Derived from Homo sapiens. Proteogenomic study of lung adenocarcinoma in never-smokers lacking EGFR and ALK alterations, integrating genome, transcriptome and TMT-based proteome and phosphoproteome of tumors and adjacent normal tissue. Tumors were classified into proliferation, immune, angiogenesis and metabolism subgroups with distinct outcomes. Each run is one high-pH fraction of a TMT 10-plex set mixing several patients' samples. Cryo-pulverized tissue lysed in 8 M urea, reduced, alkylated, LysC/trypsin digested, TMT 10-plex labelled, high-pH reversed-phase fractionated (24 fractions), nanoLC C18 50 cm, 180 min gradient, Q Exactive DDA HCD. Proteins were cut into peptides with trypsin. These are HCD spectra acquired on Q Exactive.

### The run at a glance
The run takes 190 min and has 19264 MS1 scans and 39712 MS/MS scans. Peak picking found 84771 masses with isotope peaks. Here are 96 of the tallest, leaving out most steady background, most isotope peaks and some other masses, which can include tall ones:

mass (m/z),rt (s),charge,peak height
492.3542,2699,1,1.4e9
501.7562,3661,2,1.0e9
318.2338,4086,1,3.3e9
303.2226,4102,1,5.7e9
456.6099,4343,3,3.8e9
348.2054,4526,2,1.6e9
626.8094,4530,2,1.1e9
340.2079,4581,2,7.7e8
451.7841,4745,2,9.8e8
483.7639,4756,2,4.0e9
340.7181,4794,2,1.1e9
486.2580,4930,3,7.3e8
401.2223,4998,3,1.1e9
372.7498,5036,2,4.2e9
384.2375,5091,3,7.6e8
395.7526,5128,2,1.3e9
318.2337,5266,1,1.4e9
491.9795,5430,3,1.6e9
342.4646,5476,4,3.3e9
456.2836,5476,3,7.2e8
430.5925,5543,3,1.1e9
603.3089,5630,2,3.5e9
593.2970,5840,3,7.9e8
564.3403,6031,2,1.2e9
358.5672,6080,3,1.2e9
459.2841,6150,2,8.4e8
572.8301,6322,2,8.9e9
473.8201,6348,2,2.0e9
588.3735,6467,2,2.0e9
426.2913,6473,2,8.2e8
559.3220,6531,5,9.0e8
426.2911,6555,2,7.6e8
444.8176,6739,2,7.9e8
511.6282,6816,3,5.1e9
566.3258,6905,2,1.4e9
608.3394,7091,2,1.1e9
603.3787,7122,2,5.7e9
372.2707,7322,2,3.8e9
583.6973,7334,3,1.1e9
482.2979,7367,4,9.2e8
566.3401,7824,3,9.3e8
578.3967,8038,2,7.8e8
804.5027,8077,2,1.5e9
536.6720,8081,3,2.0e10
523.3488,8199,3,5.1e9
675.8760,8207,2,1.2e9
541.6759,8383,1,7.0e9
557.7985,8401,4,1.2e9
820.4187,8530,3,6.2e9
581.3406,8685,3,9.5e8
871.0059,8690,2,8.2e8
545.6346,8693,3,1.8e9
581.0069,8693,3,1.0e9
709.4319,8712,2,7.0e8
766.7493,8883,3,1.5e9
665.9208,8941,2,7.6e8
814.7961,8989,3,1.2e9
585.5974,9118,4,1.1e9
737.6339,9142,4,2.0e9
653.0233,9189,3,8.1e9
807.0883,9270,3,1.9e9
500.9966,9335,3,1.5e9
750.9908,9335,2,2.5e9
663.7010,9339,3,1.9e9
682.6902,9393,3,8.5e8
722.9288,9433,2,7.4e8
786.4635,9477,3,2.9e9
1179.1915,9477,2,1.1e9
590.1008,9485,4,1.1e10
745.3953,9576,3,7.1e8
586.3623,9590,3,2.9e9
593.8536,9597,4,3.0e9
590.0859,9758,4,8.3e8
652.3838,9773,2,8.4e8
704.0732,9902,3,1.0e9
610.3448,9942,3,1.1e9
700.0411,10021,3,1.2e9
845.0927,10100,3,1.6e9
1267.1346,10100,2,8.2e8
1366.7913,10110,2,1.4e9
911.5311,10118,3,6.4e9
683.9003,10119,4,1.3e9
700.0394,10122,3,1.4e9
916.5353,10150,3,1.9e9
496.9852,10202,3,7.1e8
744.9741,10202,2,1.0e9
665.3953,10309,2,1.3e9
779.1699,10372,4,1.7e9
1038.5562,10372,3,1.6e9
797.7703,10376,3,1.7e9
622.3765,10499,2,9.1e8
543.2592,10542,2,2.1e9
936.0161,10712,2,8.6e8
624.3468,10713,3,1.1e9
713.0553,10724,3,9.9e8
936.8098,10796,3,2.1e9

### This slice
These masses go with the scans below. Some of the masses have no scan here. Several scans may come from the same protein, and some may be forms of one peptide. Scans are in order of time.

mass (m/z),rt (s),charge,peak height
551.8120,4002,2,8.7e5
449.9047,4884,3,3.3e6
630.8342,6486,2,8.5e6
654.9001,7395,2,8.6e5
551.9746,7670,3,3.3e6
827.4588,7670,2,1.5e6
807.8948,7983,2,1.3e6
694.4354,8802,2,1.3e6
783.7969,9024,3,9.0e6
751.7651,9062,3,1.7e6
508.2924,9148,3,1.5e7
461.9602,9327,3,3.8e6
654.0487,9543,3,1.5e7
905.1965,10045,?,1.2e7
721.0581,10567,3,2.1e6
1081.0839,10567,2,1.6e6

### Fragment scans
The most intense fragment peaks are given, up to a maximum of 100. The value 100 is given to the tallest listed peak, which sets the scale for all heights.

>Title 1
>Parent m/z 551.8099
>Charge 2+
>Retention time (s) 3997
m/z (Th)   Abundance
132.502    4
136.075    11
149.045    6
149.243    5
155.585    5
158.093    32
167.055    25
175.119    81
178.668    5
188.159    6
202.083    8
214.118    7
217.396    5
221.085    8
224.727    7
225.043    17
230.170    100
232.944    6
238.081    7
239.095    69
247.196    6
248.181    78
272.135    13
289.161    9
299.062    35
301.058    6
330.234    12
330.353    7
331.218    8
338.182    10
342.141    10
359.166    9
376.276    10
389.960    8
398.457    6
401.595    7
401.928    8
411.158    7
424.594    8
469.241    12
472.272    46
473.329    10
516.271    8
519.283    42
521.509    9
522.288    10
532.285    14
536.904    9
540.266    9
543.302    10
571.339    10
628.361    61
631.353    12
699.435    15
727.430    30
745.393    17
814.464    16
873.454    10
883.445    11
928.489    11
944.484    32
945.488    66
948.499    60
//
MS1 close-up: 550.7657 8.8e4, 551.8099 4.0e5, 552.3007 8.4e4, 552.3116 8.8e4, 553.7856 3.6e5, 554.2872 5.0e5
Best match: [TMT6plex]-QNVGVSNR
Confidence in the match: firm, 99%
Other possibilities: -
From: Coiled-coil domain-containing protein 174 (CCDC174, Q6PII3)
Peaks accounted for: y1-NH3+ at 158.09, y1+ at 175.12, cleaved tag at 230.17, y2-NH3+ at 272.14, y2+ at 289.16, a1+ at 330.23, y3-NH3+ at 359.17, b2+ at 472.27, y5+ at 532.29, precursor-NH3++ at 543.30, b3+ at 571.34, b4+ at 628.36, y6+ at 631.35, a5+ at 699.44, b5+ at 727.43, y7+ at 745.39, b6+ at 814.46

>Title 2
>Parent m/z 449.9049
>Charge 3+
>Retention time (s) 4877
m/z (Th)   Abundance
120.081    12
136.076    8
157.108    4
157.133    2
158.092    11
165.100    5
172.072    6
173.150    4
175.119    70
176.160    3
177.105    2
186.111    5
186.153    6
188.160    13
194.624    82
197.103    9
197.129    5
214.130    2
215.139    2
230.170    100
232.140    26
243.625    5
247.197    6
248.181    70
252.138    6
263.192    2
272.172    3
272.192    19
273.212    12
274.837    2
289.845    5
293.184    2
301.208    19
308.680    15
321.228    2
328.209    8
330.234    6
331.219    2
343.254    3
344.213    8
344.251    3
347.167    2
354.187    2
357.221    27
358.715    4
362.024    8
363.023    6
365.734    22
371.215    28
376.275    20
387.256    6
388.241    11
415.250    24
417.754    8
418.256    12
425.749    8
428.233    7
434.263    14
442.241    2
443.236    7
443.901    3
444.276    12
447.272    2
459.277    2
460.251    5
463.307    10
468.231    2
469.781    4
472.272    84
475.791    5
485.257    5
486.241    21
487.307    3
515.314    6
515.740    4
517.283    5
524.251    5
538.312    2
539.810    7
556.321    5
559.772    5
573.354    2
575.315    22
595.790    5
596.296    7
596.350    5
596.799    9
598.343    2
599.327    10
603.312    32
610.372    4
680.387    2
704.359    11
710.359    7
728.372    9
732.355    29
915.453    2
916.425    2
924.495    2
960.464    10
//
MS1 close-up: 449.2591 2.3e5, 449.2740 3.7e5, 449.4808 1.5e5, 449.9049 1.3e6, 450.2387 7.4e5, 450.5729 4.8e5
Best match: [TMT6plex]-ANGMELDGRR
Confidence in the match: firm, 99%
Other possibilities: -
From: Transformer-2 protein homolog alpha (TRA2A, Q13595) (or a close relative)
Peaks accounted for: y1-H2O+ at 157.11, y1-NH3+ at 158.09, NG internal at 172.07, y1+ at 175.12, y3-NH3++ at 186.11, y3++ at 194.62, GR internal at 214.13, cleaved tag at 230.17, y4-NH3++ at 243.63, y4++ at 252.14, a1+ at 273.21, b1+ at 301.21, y5++ at 308.68, y2+ at 331.22, y3-NH3+ at 371.22, a2+ at 387.26, y3+ at 388.24, b2+ at 415.25, LDGR internal at 442.24, precursor-H2O+++ at 443.90, a3+ at 444.28, b3+ at 472.27, y4-H2O+ at 485.26, y4-NH3+ at 486.24, y9-NH3++ at 515.74, y9++ at 524.25, a4+ at 575.32, y5-H2O+ at 598.34, y5-NH3+ at 599.33, b4+ at 603.31, a5+ at 704.36, y6-NH3+ at 728.37, b5+ at 732.36, y8-H2O+ at 915.45, y8-NH3+ at 916.43, b7+ at 960.46

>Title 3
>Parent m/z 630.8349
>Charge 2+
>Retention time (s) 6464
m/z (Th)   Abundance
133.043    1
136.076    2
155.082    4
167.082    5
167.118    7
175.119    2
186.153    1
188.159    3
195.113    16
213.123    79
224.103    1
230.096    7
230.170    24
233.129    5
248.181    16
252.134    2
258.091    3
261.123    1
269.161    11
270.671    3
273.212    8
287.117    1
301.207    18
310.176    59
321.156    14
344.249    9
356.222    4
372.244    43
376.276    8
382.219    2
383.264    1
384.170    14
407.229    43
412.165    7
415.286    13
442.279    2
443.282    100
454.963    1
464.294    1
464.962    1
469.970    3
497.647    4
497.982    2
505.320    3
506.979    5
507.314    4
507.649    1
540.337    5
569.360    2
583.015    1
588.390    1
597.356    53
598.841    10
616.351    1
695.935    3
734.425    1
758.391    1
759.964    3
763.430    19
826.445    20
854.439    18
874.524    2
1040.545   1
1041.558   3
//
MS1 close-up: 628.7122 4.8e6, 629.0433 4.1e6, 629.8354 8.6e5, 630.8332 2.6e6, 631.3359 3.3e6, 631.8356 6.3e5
Best match: [TMT6plex]-AAAPGPC[Carbamidomethyl]PPPP
Confidence in the match: firm, 99%
Other possibilities: -
From: Transmembrane glycoprotein NMB (GPNMB, Q14956)
Peaks accounted for: imm(C(cam)) at 133.04, PG internal at 155.08, y2-H2O+ at 195.11, y2+ at 213.12, PC[Carbamidomethyl]-CO internal at 230.10, cleaved tag at 230.17, PGP internal at 252.13, PC[Carbamidomethyl] internal at 258.09, a1+ at 273.21, b1+ at 301.21, y3+ at 310.18, a2+ at 344.25, b2+ at 372.24, y4+ at 407.23, PGPC[Carbamidomethyl] internal at 412.17, a3+ at 415.29, b3+ at 443.28, b4+ at 540.34, a5+ at 569.36, b5+ at 597.36, a7+ at 826.45, b7+ at 854.44

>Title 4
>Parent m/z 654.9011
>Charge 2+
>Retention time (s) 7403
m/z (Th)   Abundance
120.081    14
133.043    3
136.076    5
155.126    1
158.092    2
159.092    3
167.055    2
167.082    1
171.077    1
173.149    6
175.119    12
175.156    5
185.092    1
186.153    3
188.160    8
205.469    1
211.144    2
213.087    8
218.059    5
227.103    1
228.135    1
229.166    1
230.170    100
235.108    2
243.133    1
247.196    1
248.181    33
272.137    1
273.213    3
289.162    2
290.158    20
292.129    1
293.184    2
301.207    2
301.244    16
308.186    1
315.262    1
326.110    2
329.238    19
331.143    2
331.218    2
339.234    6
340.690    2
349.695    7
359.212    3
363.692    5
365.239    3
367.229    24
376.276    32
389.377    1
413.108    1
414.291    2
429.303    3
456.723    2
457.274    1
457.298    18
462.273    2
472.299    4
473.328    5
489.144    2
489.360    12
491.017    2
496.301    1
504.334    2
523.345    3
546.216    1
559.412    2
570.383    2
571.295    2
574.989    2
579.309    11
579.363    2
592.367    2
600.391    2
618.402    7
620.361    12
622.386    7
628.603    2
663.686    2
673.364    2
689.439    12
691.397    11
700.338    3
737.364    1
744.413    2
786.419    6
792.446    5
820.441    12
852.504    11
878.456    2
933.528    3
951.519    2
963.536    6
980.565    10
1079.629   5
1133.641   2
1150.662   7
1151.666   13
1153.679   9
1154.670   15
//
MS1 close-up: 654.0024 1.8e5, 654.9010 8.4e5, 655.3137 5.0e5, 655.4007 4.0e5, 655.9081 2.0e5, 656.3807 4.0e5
Best match: [TMT6plex]-VQYAELK[TMT6plex]
Confidence in the match: firm, 99%
Other possibilities: -
From: Multiple C2 and transmembrane domain-containing protein 2 (MCTP2, Q6DN12)
Peaks accounted for: imm(Y) at 136.08, cleaved tag at 230.17, a1+ at 301.24, b1+ at 329.24, y1+ at 376.28, a2+ at 429.30, b2+ at 457.30, y2+ at 489.36, a3+ at 592.37, y3-H2O+ at 600.39, y3+ at 618.40, b3+ at 620.36, y4+ at 689.44, b4+ at 691.40, a5+ at 792.45, b5+ at 820.44, y5+ at 852.50, b6+ at 933.53, y6-NH3+ at 963.54, y6+ at 980.57

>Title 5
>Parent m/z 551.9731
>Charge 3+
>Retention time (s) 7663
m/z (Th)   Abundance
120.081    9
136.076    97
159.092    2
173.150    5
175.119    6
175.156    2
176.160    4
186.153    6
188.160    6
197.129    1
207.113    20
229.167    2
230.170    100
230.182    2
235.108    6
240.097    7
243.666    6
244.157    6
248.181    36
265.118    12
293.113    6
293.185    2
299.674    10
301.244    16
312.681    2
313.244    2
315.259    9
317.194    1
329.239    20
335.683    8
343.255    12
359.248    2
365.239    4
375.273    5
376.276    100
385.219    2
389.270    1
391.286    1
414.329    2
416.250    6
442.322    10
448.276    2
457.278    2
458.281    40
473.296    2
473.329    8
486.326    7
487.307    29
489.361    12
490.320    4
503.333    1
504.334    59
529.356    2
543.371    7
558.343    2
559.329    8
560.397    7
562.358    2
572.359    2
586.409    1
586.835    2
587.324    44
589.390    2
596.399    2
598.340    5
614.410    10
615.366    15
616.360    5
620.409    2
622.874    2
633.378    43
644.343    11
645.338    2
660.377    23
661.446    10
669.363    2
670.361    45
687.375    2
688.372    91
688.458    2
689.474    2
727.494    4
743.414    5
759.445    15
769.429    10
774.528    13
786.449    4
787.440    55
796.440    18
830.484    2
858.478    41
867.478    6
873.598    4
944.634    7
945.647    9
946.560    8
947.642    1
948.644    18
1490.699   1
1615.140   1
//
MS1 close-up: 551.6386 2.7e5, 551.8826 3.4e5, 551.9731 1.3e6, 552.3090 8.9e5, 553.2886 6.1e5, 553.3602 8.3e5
Best match: [TMT6plex]-LDETVAYEQK[TMT6plex]
Confidence in the match: firm, 99%
Other possibilities: -
From: Rho GTPase-activating protein 25 (ARHGAP25, P42331)
Peaks accounted for: imm(Y) at 136.08, AY-CO internal at 207.11, cleaved tag at 230.17, AY internal at 235.11, y2-NH3++ at 244.16, YE-CO internal at 265.12, YE internal at 293.11, a1+ at 315.26, y3++ at 317.19, b1+ at 343.26, y1-NH3+ at 359.25, y1+ at 376.28, b2+ at 458.28, y2-H2O+ at 486.33, y2-NH3+ at 487.31, y2+ at 504.33, a3+ at 559.33, b3+ at 587.32, y3-H2O+ at 615.37, y3+ at 633.38, a4+ at 660.38, b4-H2O+ at 670.36, b4+ at 688.37, a5+ at 759.45, b5-H2O+ at 769.43, b5+ at 787.44, y4+ at 796.44, a6+ at 830.48, b6+ at 858.48, y5+ at 867.48

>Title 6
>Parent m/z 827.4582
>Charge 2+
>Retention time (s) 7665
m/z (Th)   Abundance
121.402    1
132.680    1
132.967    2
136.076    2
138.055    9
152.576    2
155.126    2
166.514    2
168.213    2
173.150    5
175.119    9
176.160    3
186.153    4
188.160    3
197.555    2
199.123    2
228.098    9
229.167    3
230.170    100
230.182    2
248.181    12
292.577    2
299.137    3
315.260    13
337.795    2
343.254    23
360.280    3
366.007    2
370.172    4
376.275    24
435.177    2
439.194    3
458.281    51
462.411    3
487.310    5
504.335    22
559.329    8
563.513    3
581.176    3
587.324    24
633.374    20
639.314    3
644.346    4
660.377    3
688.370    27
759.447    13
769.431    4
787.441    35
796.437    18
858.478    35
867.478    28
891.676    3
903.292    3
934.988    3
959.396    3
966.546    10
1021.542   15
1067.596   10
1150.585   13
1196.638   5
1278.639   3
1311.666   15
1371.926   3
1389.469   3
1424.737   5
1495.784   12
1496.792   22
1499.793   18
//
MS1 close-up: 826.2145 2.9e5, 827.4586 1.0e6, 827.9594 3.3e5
Same neutral mass as scan 5, at another charge and at about the same time. Shared peaks include that scan's b4+, b5+, b6+, y1+, y2+, y3+, y4+ and y5+.
Best match: [TMT6plex]-LDETVAYEQK[TMT6plex]
Confidence in the match: firm, 99%
Other possibilities: -
From: Rho GTPase-activating protein 25 (ARHGAP25, P42331)
Peaks accounted for: imm(Y) at 136.08, cleaved tag at 230.17, a1+ at 315.26, b1+ at 343.25, y1+ at 376.28, b2+ at 458.28, y2-NH3+ at 487.31, y2+ at 504.34, a3+ at 559.33, b3+ at 587.32, y3+ at 633.37, a4+ at 660.38, b4+ at 688.37, a5+ at 759.45, b5-H2O+ at 769.43, b5+ at 787.44, y4+ at 796.44, b6+ at 858.48, y5+ at 867.48, y6+ at 966.55, b7+ at 1021.54, y7+ at 1067.60, b8+ at 1150.59, y8+ at 1196.64, b9+ at 1278.64, y9+ at 1311.67

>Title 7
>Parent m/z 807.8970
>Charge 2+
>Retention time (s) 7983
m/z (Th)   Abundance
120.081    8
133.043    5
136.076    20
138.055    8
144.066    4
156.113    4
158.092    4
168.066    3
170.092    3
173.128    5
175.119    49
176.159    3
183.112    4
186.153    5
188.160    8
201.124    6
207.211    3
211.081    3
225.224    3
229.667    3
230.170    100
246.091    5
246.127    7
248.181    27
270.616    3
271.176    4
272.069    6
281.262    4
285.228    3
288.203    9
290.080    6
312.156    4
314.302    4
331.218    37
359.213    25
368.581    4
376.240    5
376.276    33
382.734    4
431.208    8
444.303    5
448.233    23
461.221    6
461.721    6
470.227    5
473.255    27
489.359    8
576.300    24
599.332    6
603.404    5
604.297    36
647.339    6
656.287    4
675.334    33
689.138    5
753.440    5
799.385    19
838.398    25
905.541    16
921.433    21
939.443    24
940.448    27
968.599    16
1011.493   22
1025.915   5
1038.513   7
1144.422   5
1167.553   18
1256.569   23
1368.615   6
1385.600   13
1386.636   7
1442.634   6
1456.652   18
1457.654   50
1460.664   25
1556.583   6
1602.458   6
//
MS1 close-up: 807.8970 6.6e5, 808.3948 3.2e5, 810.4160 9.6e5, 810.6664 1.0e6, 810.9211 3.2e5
Best match: [TMT6plex]-ENMAYTVEC[Carbamidomethyl]LR
Confidence in the match: firm, 99%
Other possibilities: -
From: Cytochrome b-c1 complex subunit 2, mitochondrial (UQCRC2, P22695)
Peaks accounted for: imm(C(cam)) at 133.04, imm(Y) at 136.08, y1-NH3+ at 158.09, TV-CO internal at 173.13, y1+ at 175.12, TV-H2O internal at 183.11, TV internal at 201.12, cleaved tag at 230.17, NM internal at 246.09, y2-NH3+ at 271.18, EC[Carbamidomethyl]-H2O internal at 272.07, y2+ at 288.20, EC[Carbamidomethyl] internal at 290.08, a1+ at 331.22, b1+ at 359.21, y3-NH3+ at 431.21, y3+ at 448.23, y7-H2O++ at 461.72, b2+ at 473.26, a3+ at 576.30, b3+ at 604.30, a4+ at 647.34, b4+ at 675.33, precursor-NH3++ at 799.39, b5+ at 838.40, b6-H2O+ at 921.43, b6+ at 939.44, y7+ at 940.45, y8+ at 1011.49, b7+ at 1038.51, b8+ at 1167.55, y10+ at 1256.57

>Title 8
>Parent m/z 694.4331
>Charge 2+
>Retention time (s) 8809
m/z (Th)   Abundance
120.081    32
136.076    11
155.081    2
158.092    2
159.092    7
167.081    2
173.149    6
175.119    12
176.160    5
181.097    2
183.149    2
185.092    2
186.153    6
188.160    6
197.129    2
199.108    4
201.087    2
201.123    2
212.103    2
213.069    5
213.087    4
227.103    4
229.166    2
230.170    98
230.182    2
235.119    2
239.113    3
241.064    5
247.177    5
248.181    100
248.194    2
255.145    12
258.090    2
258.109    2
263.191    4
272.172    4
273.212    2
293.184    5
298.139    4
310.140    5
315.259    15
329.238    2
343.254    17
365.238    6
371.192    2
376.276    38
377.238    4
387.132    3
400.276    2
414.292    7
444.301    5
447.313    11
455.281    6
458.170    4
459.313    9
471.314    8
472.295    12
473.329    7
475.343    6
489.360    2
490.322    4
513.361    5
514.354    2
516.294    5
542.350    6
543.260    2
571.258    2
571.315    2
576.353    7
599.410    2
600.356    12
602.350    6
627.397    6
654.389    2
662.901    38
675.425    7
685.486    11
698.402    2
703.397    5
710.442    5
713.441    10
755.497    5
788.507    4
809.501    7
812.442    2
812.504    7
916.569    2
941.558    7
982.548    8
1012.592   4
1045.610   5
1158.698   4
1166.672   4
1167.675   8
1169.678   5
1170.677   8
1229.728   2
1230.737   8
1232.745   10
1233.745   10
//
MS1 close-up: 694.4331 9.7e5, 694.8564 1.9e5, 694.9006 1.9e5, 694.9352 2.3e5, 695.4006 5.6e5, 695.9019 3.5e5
Best match: [TMT6plex]-LEQLVEAK[TMT6plex]
Confidence in the match: firm, 99%
Other possibilities: -
From: Ras association domain-containing protein 4 (RASSF4, Q9H2L5)
Peaks accounted for: cleaved tag at 230.17, a1+ at 315.26, b1+ at 343.25, EQL internal at 371.19, y1+ at 376.28, a2+ at 444.30, y2+ at 447.31, b2+ at 472.30, y3+ at 576.35, b3+ at 600.36, y4+ at 675.43, b4+ at 713.44, y5+ at 788.51, b5+ at 812.50, y6+ at 916.57, b6+ at 941.56, b7+ at 1012.59, y7+ at 1045.61

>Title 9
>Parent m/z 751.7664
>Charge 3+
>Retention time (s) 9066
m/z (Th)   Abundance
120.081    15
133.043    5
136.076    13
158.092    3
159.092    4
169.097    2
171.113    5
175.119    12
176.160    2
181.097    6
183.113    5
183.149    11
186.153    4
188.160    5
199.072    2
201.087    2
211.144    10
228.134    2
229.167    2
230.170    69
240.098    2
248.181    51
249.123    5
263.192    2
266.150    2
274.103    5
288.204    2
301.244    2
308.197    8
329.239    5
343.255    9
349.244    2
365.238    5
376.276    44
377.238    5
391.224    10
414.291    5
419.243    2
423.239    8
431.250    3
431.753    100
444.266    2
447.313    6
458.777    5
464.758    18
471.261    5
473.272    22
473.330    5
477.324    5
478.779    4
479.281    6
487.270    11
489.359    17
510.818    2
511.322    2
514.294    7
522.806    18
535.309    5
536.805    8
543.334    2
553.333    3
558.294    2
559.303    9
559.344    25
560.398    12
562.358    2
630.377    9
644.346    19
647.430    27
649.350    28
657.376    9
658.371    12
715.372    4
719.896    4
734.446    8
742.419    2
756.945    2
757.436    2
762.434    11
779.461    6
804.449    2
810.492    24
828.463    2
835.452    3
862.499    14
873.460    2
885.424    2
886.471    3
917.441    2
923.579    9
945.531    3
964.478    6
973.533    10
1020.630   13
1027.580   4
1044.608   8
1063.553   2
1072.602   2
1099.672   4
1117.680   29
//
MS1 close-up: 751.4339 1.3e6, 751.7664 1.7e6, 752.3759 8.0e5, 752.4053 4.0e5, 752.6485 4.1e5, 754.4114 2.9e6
Best match: [TMT6plex]-FTGNIM[Oxidation]QVPPLYSALK[TMT6plex]
Confidence in the match: good, 90%
Other possibilities: -
From: Pseudouridylate synthase TRUB1 (TRUB1, Q8WWH5)
Peaks accounted for: imm(F) at 120.08, imm(Y) at 136.08, cleaved tag at 230.17, PPL internal at 308.20, a1+ at 349.24, y1+ at 376.28, b1+ at 377.24, PPLY internal at 471.26, y2+ at 489.36, y7++ at 510.82, y7++ M+1 at 511.32, b3+ at 535.31, PPLYS internal at 558.29, y8++ at 559.34, y3+ at 560.40, y4+ at 647.43, b4+ at 649.35, b5+ at 762.43, y5+ at 810.49, y6+ at 923.58, b7-CH4SO+ at 973.53, y7+ at 1020.63, b8-CH4SO+ at 1072.60, y8-H2O+ at 1099.67, y8+ at 1117.68

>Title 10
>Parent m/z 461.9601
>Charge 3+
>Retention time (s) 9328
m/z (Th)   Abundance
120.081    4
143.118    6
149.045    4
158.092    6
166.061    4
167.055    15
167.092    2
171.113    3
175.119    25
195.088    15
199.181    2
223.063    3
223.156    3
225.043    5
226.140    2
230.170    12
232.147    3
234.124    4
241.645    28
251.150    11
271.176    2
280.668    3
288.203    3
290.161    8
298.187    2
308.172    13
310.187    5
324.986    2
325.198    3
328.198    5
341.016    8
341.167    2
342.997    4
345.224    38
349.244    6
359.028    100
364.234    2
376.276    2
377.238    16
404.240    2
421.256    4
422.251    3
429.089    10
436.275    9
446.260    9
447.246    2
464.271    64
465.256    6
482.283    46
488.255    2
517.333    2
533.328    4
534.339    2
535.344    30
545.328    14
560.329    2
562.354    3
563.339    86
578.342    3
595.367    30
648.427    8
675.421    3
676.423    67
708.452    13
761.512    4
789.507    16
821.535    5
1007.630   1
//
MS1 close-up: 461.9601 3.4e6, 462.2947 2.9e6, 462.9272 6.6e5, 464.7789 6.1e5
Best match: [TMT6plex]-FSVLLLHGIR
Confidence in the match: firm, 99%
Other possibilities: -
From: Putative protein-lysine deacylase ABHD14B (ABHD14B, Q96IU4)
Peaks accounted for: imm(F) at 120.08, GI-CO internal at 143.12, y1-NH3+ at 158.09, HG-CO internal at 167.09, GI internal at 171.11, y1+ at 175.12, HG internal at 195.09, LH-CO internal at 223.16, cleaved tag at 230.17, y4++ at 241.65, LH internal at 251.15, y2-NH3+ at 271.18, y2+ at 288.20, y5++ at 298.19, LHG internal at 308.17, y3-NH3+ at 328.20, y3+ at 345.22, a1+ at 349.24, LLH internal at 364.23, b1+ at 377.24, LLHG internal at 421.26, a2+ at 436.28, b2-H2O+ at 446.26, b2+ at 464.27, y4-NH3+ at 465.26, y4+ at 482.28, a3+ at 535.34, b3-H2O+ at 545.33, b3+ at 563.34, y5-NH3+ at 578.34, y5+ at 595.37, a4+ at 648.43, b4+ at 676.42, y6+ at 708.45, a5+ at 761.51, b5+ at 789.51, y7+ at 821.54, y9+ at 1007.63

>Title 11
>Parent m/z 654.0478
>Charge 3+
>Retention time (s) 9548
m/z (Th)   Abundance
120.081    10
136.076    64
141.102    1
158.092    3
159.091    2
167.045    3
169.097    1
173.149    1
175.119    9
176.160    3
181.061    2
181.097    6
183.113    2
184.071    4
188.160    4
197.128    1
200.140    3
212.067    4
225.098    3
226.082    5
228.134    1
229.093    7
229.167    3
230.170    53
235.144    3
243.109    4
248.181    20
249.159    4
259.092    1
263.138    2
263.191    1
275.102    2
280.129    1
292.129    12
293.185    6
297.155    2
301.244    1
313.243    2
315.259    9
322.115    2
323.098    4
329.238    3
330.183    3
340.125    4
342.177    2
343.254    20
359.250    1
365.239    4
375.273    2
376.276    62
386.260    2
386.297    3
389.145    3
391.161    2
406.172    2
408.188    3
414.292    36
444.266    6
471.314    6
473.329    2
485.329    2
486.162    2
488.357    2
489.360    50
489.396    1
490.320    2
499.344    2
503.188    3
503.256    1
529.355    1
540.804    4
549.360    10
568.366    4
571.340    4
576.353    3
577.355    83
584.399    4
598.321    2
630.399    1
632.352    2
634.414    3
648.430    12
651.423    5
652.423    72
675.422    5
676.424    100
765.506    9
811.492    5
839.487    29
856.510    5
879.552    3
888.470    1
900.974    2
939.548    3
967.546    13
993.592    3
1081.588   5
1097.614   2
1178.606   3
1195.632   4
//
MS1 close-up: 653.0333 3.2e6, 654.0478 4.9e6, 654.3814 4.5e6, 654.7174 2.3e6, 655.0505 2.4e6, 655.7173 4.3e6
Best match: [TMT6plex]-LAYVYQNNIYLK[TMT6plex]
Confidence in the match: firm, 99%
Other possibilities: -
From: Prolyl endopeptidase FAP (FAP, Q12884)
Peaks accounted for: imm(Y) at 136.08, NI-CO internal at 200.14, NI internal at 228.13, NN internal at 229.09, cleaved tag at 230.17, YV-CO internal at 235.14, QN internal at 243.11, YV internal at 263.14, YQ internal at 292.13, a1+ at 315.26, NNI internal at 342.18, b1+ at 343.25, y1-NH3+ at 359.25, y1+ at 376.28, a2+ at 386.30, YQN internal at 406.17, b2+ at 414.29, y2+ at 489.36, a3+ at 549.36, b3+ at 577.36, y3-H2O+ at 634.41, a4+ at 648.43, y3+ at 652.42, b4+ at 676.42, y4+ at 765.51, a5+ at 811.49, b5+ at 839.49, y5+ at 879.55, a6+ at 939.55, b6+ at 967.55, y6+ at 993.59, b7+ at 1081.59, b8-NH3+ at 1178.61, b8+ at 1195.63

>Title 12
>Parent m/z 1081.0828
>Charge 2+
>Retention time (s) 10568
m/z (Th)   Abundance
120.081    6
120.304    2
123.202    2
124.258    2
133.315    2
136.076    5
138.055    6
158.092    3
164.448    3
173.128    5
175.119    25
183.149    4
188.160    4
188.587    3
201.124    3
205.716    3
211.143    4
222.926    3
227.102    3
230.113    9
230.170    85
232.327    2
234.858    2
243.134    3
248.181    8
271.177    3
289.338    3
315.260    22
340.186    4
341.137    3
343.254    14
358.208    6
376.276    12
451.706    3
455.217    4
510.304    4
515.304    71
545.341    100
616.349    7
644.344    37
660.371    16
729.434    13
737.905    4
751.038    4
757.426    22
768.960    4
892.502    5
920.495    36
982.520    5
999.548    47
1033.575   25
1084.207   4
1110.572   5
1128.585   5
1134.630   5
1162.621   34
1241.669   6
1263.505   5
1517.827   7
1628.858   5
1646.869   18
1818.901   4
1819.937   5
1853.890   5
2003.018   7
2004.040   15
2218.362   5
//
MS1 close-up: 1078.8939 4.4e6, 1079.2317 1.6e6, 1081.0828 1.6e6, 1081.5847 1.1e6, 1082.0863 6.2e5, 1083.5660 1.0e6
Best match: [TMT6plex]-IGDELYLEPLEDGLSLR
Confidence in the match: firm, 99%
Other possibilities: -
From: Cell cycle checkpoint control protein RAD9A (RAD9A, Q99638)
Peaks accounted for: imm(Y) at 136.08, y1-NH3+ at 158.09, LS-CO internal at 173.13, y1+ at 175.12, PL-CO internal at 183.15, LS internal at 201.12, PL internal at 211.14, EP internal at 227.10, cleaved tag at 230.17, EL internal at 243.13, y2-NH3+ at 271.18, a1+ at 315.26, LEP internal at 340.19, b1+ at 343.25, y3-NH3+ at 358.21, PLED internal at 455.22, b3+ at 515.30, y5+ at 545.34, a4+ at 616.35, b4+ at 644.34, y6+ at 660.37, a5+ at 729.43, b5+ at 757.43, a6+ at 892.50, b6+ at 920.50, y9-NH3+ at 982.52, y9+ at 999.55, b7+ at 1033.58, y10-H2O+ at 1110.57, y10+ at 1128.59, a8+ at 1134.63, b8+ at 1162.62, y11+ at 1241.67, y13+ at 1517.83, y14-H2O+ at 1628.86, y14+ at 1646.87, y16+ at 1818.90

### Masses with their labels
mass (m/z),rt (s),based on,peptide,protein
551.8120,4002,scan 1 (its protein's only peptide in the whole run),[TMT6plex]-QNVGVSNR,CCDC174 (rests on one peptide)
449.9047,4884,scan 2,[TMT6plex]-ANGMELDGRR,TRA2A (or a close relative)
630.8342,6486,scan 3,[TMT6plex]-AAAPGPC[Carbamidomethyl]PPPP,GPNMB
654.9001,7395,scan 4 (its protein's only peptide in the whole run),[TMT6plex]-VQYAELK[TMT6plex],MCTP2 (rests on one peptide)
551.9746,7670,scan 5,[TMT6plex]-LDETVAYEQK[TMT6plex],ARHGAP25
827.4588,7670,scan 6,[TMT6plex]-LDETVAYEQK[TMT6plex],ARHGAP25
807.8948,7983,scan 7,[TMT6plex]-ENMAYTVEC[Carbamidomethyl]LR,UQCRC2
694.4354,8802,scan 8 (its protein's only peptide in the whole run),[TMT6plex]-LEQLVEAK[TMT6plex],RASSF4 (rests on one peptide)
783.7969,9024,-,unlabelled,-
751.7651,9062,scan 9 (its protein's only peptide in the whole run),[TMT6plex]-FTGNIM[Oxidation]QVPPLYSALK[TMT6plex],TRUB1 (rests on one peptide)
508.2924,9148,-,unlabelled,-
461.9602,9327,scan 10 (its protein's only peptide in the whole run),[TMT6plex]-FSVLLLHGIR,ABHD14B (rests on one peptide)
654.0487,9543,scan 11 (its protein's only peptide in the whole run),[TMT6plex]-LAYVYQNNIYLK[TMT6plex],FAP (rests on one peptide)
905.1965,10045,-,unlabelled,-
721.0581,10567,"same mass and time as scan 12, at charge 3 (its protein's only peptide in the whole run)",[TMT6plex]-IGDELYLEPLEDGLSLR,RAD9A (rests on one peptide)
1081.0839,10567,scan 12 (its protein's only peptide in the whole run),[TMT6plex]-IGDELYLEPLEDGLSLR,RAD9A (rests on one peptide)